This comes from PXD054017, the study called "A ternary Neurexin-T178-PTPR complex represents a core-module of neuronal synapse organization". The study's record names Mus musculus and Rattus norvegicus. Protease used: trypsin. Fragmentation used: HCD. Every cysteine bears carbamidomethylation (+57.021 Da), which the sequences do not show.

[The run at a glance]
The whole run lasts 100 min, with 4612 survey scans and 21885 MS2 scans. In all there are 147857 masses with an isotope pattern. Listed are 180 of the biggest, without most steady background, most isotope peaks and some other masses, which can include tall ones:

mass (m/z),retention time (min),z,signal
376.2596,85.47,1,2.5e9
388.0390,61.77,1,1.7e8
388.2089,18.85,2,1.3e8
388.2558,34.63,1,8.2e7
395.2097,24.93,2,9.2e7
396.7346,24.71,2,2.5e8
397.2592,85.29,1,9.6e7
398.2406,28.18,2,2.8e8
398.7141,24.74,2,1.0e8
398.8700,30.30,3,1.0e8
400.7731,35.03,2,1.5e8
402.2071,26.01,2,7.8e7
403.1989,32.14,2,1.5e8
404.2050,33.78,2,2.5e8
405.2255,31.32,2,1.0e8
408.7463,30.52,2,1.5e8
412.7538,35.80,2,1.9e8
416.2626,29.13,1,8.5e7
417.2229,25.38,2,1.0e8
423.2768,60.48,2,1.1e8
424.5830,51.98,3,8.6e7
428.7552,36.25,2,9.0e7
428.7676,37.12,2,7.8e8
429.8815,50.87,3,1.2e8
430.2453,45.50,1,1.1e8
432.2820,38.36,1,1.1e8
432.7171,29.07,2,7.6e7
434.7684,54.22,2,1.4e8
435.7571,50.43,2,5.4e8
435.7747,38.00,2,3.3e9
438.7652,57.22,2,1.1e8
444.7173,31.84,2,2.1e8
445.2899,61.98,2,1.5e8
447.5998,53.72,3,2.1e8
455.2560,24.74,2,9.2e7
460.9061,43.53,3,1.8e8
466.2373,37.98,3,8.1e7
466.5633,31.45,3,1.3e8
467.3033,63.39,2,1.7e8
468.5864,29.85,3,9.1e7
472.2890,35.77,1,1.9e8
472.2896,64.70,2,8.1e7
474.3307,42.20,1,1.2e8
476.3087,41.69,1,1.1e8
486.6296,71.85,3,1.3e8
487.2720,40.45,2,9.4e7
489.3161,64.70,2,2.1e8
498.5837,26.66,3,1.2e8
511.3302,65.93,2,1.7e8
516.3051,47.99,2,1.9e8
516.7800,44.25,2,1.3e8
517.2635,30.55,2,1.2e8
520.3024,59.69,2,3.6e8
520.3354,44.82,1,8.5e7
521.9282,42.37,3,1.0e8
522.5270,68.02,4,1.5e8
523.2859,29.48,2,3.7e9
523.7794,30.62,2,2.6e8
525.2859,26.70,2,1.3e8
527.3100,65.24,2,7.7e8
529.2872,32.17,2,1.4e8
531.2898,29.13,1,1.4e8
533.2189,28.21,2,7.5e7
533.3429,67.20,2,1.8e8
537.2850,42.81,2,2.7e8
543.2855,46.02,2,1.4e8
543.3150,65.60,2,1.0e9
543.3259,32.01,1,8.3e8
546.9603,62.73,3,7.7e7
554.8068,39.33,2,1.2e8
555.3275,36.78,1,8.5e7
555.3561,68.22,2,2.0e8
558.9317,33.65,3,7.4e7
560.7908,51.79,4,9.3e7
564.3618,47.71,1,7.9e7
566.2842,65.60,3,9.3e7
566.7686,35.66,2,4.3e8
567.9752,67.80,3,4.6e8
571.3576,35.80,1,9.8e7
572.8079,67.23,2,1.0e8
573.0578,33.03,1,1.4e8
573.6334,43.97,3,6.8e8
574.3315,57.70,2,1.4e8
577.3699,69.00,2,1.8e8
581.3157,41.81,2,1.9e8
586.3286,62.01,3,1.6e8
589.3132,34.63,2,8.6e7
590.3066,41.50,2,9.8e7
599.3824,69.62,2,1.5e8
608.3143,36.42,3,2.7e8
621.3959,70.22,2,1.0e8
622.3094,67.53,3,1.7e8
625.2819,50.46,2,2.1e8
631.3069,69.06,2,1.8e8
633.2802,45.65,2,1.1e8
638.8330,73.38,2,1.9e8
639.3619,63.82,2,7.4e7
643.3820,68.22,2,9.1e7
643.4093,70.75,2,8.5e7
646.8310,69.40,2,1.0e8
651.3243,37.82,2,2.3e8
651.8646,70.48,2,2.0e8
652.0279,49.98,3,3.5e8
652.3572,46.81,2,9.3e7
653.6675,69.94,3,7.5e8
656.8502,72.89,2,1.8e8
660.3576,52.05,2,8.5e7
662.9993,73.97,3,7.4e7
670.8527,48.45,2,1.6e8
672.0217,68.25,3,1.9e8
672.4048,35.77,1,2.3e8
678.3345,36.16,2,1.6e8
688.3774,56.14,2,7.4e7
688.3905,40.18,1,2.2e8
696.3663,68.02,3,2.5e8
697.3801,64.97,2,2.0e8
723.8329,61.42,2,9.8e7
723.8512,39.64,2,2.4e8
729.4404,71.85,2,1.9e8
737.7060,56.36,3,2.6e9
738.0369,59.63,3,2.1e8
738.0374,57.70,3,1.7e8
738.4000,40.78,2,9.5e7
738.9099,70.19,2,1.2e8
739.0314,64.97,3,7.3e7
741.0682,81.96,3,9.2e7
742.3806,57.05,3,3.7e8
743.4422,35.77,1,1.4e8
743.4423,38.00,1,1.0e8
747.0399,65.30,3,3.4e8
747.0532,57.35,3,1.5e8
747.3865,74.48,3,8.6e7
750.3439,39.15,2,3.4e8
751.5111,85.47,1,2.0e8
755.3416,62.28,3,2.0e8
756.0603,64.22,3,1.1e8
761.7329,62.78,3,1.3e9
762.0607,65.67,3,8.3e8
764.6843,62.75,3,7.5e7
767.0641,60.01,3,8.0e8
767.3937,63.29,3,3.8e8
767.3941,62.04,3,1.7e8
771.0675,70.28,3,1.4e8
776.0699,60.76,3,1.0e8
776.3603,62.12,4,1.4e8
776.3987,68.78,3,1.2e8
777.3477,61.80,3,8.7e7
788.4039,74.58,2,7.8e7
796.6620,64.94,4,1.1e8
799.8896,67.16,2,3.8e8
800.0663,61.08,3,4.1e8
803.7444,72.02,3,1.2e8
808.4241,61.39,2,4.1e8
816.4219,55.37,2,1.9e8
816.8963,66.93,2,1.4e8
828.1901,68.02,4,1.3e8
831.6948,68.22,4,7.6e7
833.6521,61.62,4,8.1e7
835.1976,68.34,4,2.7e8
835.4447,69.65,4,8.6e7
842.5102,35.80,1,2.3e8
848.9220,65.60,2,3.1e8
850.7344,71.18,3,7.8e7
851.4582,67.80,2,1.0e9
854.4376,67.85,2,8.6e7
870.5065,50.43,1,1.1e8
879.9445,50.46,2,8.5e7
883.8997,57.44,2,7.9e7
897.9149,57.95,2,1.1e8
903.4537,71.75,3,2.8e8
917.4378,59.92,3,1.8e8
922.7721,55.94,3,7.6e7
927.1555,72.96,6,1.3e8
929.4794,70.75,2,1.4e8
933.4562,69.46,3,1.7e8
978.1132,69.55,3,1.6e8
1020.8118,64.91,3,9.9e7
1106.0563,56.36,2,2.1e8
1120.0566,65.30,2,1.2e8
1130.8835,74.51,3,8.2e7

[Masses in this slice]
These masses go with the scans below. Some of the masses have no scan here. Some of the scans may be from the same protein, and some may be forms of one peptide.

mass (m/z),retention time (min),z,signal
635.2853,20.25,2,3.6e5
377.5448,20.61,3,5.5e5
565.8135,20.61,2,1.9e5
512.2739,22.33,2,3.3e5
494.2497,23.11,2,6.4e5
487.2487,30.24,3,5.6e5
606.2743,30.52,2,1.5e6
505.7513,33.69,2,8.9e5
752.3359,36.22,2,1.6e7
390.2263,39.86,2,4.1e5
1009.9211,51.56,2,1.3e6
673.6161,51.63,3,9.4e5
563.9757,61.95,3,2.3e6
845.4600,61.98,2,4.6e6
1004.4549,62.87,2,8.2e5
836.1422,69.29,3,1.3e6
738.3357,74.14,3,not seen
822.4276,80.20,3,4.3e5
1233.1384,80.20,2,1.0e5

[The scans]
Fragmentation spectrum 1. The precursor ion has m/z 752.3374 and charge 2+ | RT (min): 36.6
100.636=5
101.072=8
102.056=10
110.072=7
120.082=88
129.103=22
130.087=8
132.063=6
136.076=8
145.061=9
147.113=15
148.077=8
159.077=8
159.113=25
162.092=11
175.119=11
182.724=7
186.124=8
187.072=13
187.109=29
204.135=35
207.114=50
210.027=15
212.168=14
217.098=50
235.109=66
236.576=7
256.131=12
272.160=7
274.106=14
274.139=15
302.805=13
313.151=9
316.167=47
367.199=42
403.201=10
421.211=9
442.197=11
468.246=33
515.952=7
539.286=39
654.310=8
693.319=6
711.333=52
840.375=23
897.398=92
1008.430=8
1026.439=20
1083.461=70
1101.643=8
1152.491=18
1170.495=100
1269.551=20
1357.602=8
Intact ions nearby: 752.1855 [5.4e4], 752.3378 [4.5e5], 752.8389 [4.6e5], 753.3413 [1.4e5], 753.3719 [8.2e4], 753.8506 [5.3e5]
Annotated peaks:
y1 +K: 147.113
y2 +G: 204.135
y3 +Y: 367.199
y4 +T: 468.246
y5 +A: 539.286
y6 +D: 654.310
y7 +G: 711.333
y8 +E: 840.375
y9 +G: 897.398
y10 +E: 1026.439
y11 +G: 1083.461
y12 +S: 1170.495
y13 +V: 1269.551
b2 +FS: 235.109
b4 +VS: 421.211
y1-H2O: 129.103
y1-NH3: 130.087
y2-H2O: 186.124
y2-NH3: 187.109
y7-H2O: 693.319
y10-H2O: 1008.430
y12-H2O: 1152.491
b2-H2O: 217.098
b3-H2O: 316.167
b4-H2O: 403.201
a2: 207.114
int(SG): 145.061
int(GE-CO): 159.077
int(GE): 187.072
int(SVS-H2O): 256.131
int(SGE): 274.106
int(SVS): 274.139
imm(E): 102.056
imm(F): 120.082
imm(Y): 136.076
Peptide call: FSVSGEGEGDATYGK - 99%

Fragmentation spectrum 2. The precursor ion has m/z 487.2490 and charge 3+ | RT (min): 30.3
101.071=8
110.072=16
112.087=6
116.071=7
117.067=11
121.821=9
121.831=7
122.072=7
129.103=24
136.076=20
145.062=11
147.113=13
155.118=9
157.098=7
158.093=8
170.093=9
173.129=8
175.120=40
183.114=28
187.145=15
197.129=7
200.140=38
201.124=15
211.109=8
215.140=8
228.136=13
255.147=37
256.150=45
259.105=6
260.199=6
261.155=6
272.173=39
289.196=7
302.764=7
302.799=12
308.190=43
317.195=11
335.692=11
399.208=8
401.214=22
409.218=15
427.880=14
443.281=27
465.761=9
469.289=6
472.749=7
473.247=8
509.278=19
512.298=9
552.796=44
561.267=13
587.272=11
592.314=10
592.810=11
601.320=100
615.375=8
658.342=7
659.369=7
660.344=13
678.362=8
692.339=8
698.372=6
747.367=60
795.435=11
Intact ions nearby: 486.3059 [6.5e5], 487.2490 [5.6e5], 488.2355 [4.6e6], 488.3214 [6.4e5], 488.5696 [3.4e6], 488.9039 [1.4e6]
Annotated peaks:
y1 +R: 175.120
y5: 615.375
y5^2: 308.190
y7^2 +SD: 409.218
y8^2 +L: 465.761
y9^2 +S: 509.278
y10^2 +S: 552.796
y11^2 +P: 601.320
y11^3: 401.214
y12^2 +N: 658.342
b2 +SG: 145.062
b3 +N: 259.105
y1-NH3: 158.093
y11-H2O^2: 592.314
y11-NH3^2: 592.810
a2: 117.067
int(PSSLSD): 587.272
imm(R-NH3): 112.087
Peptide call: SGNPSSLSDIGNRR - 99%

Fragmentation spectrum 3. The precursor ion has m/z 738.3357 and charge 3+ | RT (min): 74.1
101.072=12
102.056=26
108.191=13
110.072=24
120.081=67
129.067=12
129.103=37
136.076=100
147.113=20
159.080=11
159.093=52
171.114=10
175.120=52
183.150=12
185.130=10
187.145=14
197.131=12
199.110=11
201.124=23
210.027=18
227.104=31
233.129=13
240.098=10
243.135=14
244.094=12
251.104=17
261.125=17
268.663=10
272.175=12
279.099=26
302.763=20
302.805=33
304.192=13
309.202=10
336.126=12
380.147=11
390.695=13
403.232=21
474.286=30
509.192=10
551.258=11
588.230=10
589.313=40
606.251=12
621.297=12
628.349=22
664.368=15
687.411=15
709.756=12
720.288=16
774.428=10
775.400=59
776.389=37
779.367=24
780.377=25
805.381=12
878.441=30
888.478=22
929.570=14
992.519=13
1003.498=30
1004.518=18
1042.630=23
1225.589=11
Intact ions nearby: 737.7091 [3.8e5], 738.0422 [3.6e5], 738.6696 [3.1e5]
Annotated peaks:
y1 +R: 175.120
y3 +WL: 474.286
y4 +D: 589.313
y5 +W: 775.400
y6 +L: 888.478
y7 +D: 1003.498
b2 +YD: 279.099
b3 +T: 380.147
b5 +PE: 606.251
b5-H2O: 588.230
a2: 251.104
int(PYSEQD): 720.288
imm(Q): 101.072
imm(E): 102.056
imm(Y): 136.076
imm(W): 159.093
Peptide call: YDTPEPYSEQDLWDWLR - 99%

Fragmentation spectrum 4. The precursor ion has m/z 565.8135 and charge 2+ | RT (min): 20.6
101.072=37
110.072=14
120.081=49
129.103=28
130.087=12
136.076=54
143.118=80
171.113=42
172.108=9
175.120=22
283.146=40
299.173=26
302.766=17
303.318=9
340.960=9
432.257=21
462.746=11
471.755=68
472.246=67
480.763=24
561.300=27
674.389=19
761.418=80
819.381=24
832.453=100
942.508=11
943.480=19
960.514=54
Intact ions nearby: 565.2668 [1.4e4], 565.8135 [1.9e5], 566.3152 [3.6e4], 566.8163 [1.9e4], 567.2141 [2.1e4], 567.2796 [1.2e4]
Annotated peaks:
y1 +R: 175.120
y3 +KE: 432.257
y4 +E: 561.300
y5 +I: 674.389
y6 +S: 761.418
y7 +A: 832.453
y8 +Q: 960.514
y8^2: 480.763
b2 +AV: 171.113
b3 +Q: 299.173
y8-H2O: 942.508
y8-NH3: 943.480
y8-H2O^2: 471.755
y8-NH3^2: 472.246
a2: 143.118
imm(Q): 101.072
Peptide call: AVQASIEKER - 99%

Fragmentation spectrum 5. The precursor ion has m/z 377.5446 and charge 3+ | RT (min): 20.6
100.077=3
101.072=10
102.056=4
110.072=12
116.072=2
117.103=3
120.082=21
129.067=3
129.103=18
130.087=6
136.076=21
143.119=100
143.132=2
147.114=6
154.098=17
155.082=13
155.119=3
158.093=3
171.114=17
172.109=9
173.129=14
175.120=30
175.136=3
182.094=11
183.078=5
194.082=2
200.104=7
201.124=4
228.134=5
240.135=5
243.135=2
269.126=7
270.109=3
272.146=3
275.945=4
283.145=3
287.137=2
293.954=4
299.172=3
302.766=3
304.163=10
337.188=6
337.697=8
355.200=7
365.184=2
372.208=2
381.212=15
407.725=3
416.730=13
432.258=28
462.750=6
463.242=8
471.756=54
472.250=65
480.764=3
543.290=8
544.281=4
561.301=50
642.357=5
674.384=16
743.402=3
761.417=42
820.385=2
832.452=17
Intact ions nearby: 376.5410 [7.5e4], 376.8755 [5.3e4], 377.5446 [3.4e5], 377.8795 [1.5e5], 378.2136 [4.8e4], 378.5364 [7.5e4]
Same neutral mass as scan 4, at another charge and at about the same time. Recurring here: scan 4's b3, y1, y3, y4, y5, y6, y7 and y8^2.
Annotated peaks:
y1 +R: 175.120
y2 +E: 304.163
y3 +K: 432.258
y4 +E: 561.301
y5 +I: 674.384
y5^2: 337.697
y6 +S: 761.417
y6^2: 381.212
y7 +A: 832.452
y7^2: 416.730
y8^2 +Q: 480.764
b2 +AV: 171.114
b3 +Q: 299.172
y1-NH3: 158.093
y2-NH3: 287.137
y4-H2O: 543.290
y4-H2O^2: 272.146
y6-H2O: 743.402
y6-H2O^2: 372.208
y7-H2O^2: 407.725
y8-H2O^2: 471.756
y8-NH3^2: 472.250
a2: 143.119
int(QA-CO): 172.109
int(SI-CO): 173.129
int(QA): 200.104
int(SI): 201.124
int(VQ): 228.134
int(IE): 243.135
imm(Q): 101.072
imm(E): 102.056
Peptide call: AVQASIEKER - 99%

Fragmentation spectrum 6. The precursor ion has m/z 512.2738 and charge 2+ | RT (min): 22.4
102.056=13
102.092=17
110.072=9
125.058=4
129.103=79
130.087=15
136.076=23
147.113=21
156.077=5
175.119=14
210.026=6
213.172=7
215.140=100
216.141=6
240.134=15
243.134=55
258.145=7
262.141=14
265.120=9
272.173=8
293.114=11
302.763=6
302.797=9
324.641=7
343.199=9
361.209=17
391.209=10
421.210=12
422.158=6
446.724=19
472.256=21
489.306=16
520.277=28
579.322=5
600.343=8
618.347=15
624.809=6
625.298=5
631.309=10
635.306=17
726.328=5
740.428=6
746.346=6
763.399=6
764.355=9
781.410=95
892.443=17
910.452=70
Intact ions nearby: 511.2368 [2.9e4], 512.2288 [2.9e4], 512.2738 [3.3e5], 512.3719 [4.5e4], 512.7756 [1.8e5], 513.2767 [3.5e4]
Annotated peaks:
y1 +K: 147.113
y2 +D: 262.141
y3 +V: 361.209
y4 +K: 489.306
y5 +E: 618.347
y6 +Y: 781.410
y6^2: 391.209
y7 +E: 910.452
b2 +IE: 243.134
y1-H2O: 129.103
y1-NH3: 130.087
y3-H2O: 343.199
y6-H2O: 763.399
y7-H2O: 892.443
y7-H2O^2: 446.724
a2: 215.140
int(EK-H2O): 240.134
int(EK): 258.145
int(EY-CO): 265.120
int(EY): 293.114
int(YEK): 421.210
int(EYE): 422.158
int(YEKV): 520.277
imm(E): 102.056
imm(Y): 136.076
a2+i: 216.141
Peptide call: IEYEKVDK - 99%

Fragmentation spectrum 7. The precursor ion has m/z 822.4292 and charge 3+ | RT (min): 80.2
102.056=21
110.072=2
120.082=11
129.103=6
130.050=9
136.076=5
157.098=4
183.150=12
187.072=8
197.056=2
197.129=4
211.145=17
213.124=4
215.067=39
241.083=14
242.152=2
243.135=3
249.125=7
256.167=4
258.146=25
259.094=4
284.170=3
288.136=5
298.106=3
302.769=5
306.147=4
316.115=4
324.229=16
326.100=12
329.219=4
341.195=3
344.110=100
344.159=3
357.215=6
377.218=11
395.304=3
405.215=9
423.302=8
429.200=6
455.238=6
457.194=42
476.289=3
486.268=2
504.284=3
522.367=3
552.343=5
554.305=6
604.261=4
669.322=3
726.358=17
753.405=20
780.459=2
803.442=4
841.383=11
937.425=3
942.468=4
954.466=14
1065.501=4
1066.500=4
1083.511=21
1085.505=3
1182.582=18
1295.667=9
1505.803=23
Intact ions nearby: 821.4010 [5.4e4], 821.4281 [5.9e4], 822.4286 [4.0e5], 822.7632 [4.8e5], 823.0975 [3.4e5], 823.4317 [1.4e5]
Annotated peaks:
y2 +HK: 284.170
y3 +G: 341.195
y4 +N: 455.238
y5 +V: 554.305
y7 +GD: 726.358
y8 +D: 841.383
y9 +L: 954.466
y10 +E: 1083.511
y11 +V: 1182.582
y12 +L: 1295.667
y14 +PI: 1505.803
y14^2: 753.405
b2 +(+27.99)-GE: 215.067
b3 +E: 344.110
b4 +L: 457.194
b5 +F: 604.261
y1-H2O: 129.103
y10-H2O: 1065.501
b2-H2O: 197.056
b3-H2O: 326.100
b9-H2O: 942.468
a2: 187.072
a3: 316.115
a4: 429.200
int(GV): 157.098
int(PI-CO): 183.150
int(VP): 197.129
int(PI): 211.145
int(EE-H2O): 241.083
int(EL): 243.135
int(FT): 249.125
int(GVV): 256.167
int(TGV): 258.146
int(EE): 259.094
int(FTG-H2O): 288.136
int(FTG): 306.147
int(PIL): 324.229
int(TGVV): 357.215
int(FTGV): 405.215
int(VPIL): 423.302
int(PILVE): 552.343
imm(E): 102.056
imm(H): 110.072
imm(F): 120.082
y10-H2O+i: 1066.500
Peptide call: (+27.99)-GEELFTGVVPILVELDGDVNGHK - 90%

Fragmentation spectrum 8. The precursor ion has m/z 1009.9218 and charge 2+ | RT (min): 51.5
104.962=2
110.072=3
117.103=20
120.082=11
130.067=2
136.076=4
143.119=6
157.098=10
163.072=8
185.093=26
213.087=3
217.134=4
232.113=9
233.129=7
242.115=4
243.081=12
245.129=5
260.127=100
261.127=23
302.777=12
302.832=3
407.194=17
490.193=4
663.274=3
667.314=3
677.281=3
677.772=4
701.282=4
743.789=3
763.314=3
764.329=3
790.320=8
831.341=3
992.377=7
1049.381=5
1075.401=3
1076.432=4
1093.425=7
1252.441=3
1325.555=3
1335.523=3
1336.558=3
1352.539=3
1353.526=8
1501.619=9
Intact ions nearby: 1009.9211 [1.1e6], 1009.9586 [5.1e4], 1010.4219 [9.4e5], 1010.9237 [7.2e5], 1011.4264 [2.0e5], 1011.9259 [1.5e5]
Annotated peaks:
y2 +SG: 163.072
y3 +P: 260.127
y4 +F: 407.194
y6 +PY: 667.314
b11: 1352.539
y3-H2O: 242.115
b11-NH3: 1335.523
a2: 232.113
int(PS-CO): 157.098
int(PS): 185.093
int(PD): 213.087
int(FP-CO): 217.134
int(PY-CO): 233.129
int(FP): 245.129
int(PY): 261.127
int(PDYNYH): 790.320
imm(H): 110.072
imm(F): 120.082
imm(Y): 136.076
Peptide call: VCPDYNYHSDTPYFPSG - 90%

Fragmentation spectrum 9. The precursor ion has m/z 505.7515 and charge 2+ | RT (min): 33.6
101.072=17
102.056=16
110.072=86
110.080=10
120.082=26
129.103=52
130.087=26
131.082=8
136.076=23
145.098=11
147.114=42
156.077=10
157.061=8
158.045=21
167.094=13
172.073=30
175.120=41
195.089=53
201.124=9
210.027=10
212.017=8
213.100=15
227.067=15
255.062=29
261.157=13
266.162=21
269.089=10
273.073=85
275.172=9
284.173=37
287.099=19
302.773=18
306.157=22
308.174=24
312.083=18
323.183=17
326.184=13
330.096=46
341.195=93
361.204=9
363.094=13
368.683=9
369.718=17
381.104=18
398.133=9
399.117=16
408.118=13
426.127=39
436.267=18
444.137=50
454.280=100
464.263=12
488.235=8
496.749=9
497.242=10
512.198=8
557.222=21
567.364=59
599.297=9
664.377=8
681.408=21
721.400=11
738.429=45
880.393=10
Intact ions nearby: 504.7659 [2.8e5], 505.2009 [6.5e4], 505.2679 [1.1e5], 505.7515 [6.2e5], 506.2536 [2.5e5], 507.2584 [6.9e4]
Annotated peaks:
y1 +K: 147.114
y2 +H: 284.173
y3 +G: 341.195
y4 +L: 454.280
y5 +I: 567.364
y6 +N: 681.408
y7 +G: 738.429
y7^2: 369.718
b1 +(+27.99)-E: 158.045
b2 +D: 273.073
b3 +G: 330.096
b4 +N: 444.137
b5 +I: 557.222
y1-H2O: 129.103
y1-NH3: 130.087
y2-H2O: 266.162
y3-H2O: 323.183
y4-H2O: 436.267
y6-NH3: 664.377
y7-NH3: 721.400
y7-NH3^2: 361.204
b2-H2O: 255.062
b3-H2O: 312.083
b4-H2O: 426.127
prec-H2O^2: 496.749
prec-NH3^2: 497.242
int(GH-CO): 167.094
int(GN): 172.073
int(GH): 195.089
int(DGN): 287.099
int(LGH): 308.174
imm(E): 102.056
imm(H): 110.072
Peptide call: (+27.99)-EDGNILGHK - 90%

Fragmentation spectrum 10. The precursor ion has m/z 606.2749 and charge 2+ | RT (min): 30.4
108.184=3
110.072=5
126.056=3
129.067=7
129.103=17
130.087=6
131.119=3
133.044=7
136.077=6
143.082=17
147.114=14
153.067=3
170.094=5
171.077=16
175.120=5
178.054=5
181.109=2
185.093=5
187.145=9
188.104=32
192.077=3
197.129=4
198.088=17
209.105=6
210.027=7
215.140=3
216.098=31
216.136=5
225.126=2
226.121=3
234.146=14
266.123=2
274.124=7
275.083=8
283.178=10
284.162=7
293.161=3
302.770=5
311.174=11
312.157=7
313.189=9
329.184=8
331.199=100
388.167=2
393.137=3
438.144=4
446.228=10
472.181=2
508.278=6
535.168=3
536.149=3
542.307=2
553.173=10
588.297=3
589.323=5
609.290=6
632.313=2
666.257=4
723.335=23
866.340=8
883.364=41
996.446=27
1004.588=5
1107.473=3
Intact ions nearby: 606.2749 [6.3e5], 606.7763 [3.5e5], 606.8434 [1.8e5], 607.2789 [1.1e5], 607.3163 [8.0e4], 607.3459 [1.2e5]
Annotated peaks:
y1 +K: 147.114
y2 +S: 234.146
y3 +P: 331.199
y4 +D: 446.228
y5 +Y: 609.290
y6 +N: 723.335
y7 +C: 883.364
y8 +L: 996.446
b2 +NT: 216.098
b3 +L: 329.184
y1-H2O: 129.103
y1-NH3: 130.087
y2-H2O: 216.136
y3-H2O: 313.189
y7-NH3: 866.340
b2-H2O: 198.088
b3-H2O: 311.174
b3-NH3: 312.157
a2: 188.104
int(PS): 185.093
int(TL-CO): 187.145
int(TL-H2O): 197.129
int(TL): 215.140
int(LC): 274.124
int(CN): 275.083
int(LCN): 388.167
int(CNY): 438.144
int(CNYD): 553.173
imm(C(cam)): 133.044
imm(Y): 136.077
Peptide call: NTLCNYDPSK - 99%

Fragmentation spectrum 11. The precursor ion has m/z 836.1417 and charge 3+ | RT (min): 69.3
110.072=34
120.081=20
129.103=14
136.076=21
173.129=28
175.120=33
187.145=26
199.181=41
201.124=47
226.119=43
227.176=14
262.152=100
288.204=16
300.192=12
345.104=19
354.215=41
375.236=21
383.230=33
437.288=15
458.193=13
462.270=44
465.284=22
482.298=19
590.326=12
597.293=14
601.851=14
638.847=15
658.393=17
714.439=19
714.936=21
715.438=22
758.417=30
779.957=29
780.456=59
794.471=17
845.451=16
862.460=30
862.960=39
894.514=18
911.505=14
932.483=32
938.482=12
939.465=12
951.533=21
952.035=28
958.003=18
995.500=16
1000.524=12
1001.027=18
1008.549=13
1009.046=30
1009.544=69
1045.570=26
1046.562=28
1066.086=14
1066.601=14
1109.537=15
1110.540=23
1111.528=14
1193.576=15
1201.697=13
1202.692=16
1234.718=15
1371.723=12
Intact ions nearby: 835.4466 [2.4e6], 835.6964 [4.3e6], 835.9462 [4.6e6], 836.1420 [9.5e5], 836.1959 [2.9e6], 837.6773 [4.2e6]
Annotated peaks: -
Peptide call: unidentified

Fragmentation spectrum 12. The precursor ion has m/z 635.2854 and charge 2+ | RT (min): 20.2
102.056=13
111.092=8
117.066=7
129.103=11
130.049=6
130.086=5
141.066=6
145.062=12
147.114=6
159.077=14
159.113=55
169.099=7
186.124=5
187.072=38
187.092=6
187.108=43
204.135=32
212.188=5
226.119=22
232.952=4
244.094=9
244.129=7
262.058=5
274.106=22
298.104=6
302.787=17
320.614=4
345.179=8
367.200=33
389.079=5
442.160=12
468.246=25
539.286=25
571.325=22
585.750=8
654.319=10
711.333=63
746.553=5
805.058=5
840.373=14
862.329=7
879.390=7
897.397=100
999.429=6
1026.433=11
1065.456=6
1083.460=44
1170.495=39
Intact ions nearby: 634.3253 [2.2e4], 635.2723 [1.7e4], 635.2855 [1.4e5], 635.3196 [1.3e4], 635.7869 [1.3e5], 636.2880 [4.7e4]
Compared with scan 1, this peptide measures about 234.10 Da lighter. Shared peaks include that scan's y4, y5, y7, y8, y9, y10, y11 and y12. Shifted by that mass: scan 1's b4 to 187.108 (b2 here).
Annotated peaks:
y1 +K: 147.114
y2 +G: 204.135
y3 +Y: 367.200
y4 +T: 468.246
y5 +A: 539.286
y7 +GD: 711.333
y8 +E: 840.373
y9 +G: 897.397
y10 +E: 1026.433
y11 +G: 1083.460
y12 +S: 1170.495
y12^2: 585.750
b2 +VS: 187.108
b3 +G: 244.129
y1-H2O: 129.103
y1-NH3: 130.086
y2-H2O: 186.124
y9-H2O: 879.390
y11-H2O: 1065.456
b2-H2O: 169.099
b3-H2O: 226.119
a2: 159.113
int(SG-CO): 117.066
int(SG): 145.062
int(GE-CO): 159.077
int(GE): 187.072
int(GEG): 244.094
int(SGE): 274.106
imm(E): 102.056
Peptide call: VSGEGEGDATYGK - 99%

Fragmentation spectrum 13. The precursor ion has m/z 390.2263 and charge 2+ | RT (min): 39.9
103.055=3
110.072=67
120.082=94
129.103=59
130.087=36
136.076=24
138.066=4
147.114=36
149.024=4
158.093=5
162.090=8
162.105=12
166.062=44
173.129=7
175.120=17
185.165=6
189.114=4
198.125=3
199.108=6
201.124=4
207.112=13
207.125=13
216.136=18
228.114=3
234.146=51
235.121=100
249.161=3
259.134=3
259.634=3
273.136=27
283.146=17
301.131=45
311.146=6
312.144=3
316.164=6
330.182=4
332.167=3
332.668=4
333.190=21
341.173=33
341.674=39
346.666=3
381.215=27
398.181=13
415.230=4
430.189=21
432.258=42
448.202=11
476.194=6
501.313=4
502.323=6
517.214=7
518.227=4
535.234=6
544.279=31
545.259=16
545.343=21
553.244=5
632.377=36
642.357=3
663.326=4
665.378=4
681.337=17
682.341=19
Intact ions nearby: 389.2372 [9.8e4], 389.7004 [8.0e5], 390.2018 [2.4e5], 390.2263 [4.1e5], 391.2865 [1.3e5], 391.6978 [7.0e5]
Annotated peaks:
y1 +R: 175.120
y3 +GT: 333.190
y4 +V: 432.258
y5 +I: 545.343
y6 +S: 632.377
y1-NH3: 158.093
y3-NH3: 316.164
y4-NH3: 415.230
b3-H2O: 330.182
a2: 207.112
imm(F): 120.082
Peptide call: FSIVGTR - 90%

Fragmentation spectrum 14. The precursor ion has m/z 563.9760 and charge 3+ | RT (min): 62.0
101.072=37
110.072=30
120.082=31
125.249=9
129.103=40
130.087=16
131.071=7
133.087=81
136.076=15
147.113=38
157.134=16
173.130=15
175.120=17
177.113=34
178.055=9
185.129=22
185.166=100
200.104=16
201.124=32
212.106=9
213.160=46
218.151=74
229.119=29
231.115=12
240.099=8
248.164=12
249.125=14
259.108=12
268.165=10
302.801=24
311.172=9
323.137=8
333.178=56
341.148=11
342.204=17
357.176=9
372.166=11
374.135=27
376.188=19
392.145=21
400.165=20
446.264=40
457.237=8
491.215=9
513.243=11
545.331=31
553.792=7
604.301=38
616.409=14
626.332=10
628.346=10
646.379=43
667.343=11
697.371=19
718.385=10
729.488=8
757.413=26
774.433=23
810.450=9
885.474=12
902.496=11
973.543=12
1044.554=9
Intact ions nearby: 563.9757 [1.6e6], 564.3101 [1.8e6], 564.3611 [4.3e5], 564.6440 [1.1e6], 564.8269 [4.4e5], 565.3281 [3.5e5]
Annotated peaks:
y1 +K: 147.113
y2 +A: 218.151
y3 +D: 333.178
y4 +I: 446.264
y5 +V: 545.331
y6 +T: 646.379
y7 +Q: 774.433
y8 +Q: 902.496
y9 +A: 973.543
b2 +IV: 213.160
b3 +E: 342.204
b5 +FD: 604.301
y1-H2O: 129.103
y1-NH3: 130.087
y2-NH3: 201.124
y7-NH3: 757.413
y8-NH3: 885.474
a2: 185.166
int(LA-CO): 157.134
int(LA): 185.129
int(AQ): 200.104
int(VE): 229.119
int(EFD-H2O): 374.135
int(VEF): 376.188
int(EFD): 392.145
int(VEFD): 491.215
imm(Q): 101.072
imm(F): 120.082
Peptide call: IVEFDLAQQTVIDAK - 99%

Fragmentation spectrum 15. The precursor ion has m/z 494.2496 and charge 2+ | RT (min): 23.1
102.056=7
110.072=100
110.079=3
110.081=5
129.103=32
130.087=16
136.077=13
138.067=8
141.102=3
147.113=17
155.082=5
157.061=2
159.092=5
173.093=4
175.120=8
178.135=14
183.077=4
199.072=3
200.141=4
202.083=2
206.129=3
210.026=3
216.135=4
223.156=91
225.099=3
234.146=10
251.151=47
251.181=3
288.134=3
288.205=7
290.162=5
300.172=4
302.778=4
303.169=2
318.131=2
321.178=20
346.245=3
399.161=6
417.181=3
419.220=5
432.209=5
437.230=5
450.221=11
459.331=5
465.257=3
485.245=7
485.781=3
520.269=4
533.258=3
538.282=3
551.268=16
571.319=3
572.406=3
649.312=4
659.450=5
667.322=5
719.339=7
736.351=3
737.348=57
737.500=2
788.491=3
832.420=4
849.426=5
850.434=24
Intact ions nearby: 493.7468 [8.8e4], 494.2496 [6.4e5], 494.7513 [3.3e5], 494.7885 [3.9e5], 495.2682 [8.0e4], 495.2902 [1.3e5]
Annotated peaks:
y1 +K: 147.113
y2 +S: 234.146
y3 +S: 321.178
y4 +E: 450.221
y5 +T: 551.268
y6 +W: 737.348
y7 +I: 850.434
b2 +HI: 251.151
b3 +W: 437.230
b4 +T: 538.282
b5 +E: 667.322
y1-H2O: 129.103
y1-NH3: 130.087
y2-H2O: 216.135
y3-H2O: 303.169
y4-H2O: 432.209
y5-H2O: 533.258
y6-H2O: 719.339
y7-H2O: 832.420
b3-H2O: 419.220
b4-H2O: 520.269
b5-H2O: 649.312
b6-H2O: 736.351
a2: 223.156
prec-H2O^2: 485.245
int(WT): 288.134
int(IW): 300.172
int(TES): 318.131
int(WTE): 417.181
imm(E): 102.056
imm(H): 110.072
imm(W): 159.092
Peptide call: HIWTESSK - 99%

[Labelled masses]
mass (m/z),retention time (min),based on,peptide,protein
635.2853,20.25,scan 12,VSGEGEGDATYGK,GFP
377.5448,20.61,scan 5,AVQASIEKER,Pnkd
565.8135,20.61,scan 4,AVQASIEKER,Pnkd
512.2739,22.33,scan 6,IEYEKVDK,Nxph1
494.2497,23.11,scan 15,HIWTESSK,Nxph1
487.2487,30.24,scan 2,SGNPSSLSDIGNRR,Cacnb3
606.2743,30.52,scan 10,NTLCNYDPSK,Nxph1
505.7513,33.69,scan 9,(+27.99)-EDGNILGHK,GFP
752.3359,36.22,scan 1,FSVSGEGEGDATYGK,GFP
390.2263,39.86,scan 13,FSIVGTR,Tmod1
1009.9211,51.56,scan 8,VCPDYNYHSDTPYFPSG,Nxph1
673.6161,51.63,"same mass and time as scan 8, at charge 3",VCPDYNYHSDTPYFPSG,Nxph1
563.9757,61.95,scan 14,IVEFDLAQQTVIDAK,Nxph1
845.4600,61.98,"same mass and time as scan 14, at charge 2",IVEFDLAQQTVIDAK,Nxph1
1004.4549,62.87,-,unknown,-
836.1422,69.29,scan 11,unknown,-
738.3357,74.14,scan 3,YDTPEPYSEQDLWDWLR,Nxph1
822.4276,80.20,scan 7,(+27.99)-GEELFTGVVPILVELDGDVNGHK,GFP
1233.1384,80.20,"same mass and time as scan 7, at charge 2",(+27.99)-GEELFTGVVPILVELDGDVNGHK,GFP

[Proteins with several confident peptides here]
- Scans 1, 7, 9 and 12: 4 peptides of Green fluorescent protein (GFP, P42212, Aequorea victoria). These scans cover residues 4-41 and 132-140 of its 238 residues.
- Scans 3, 6, 8, 10, 14 and 15: 6 peptides of Neurexophilin-1 (Nxph1, Q61200, Mus musculus). These scans cover residues 44-51, 76-92, 173-187, 196-203, 207-216 and 255-271 of its 271 residues.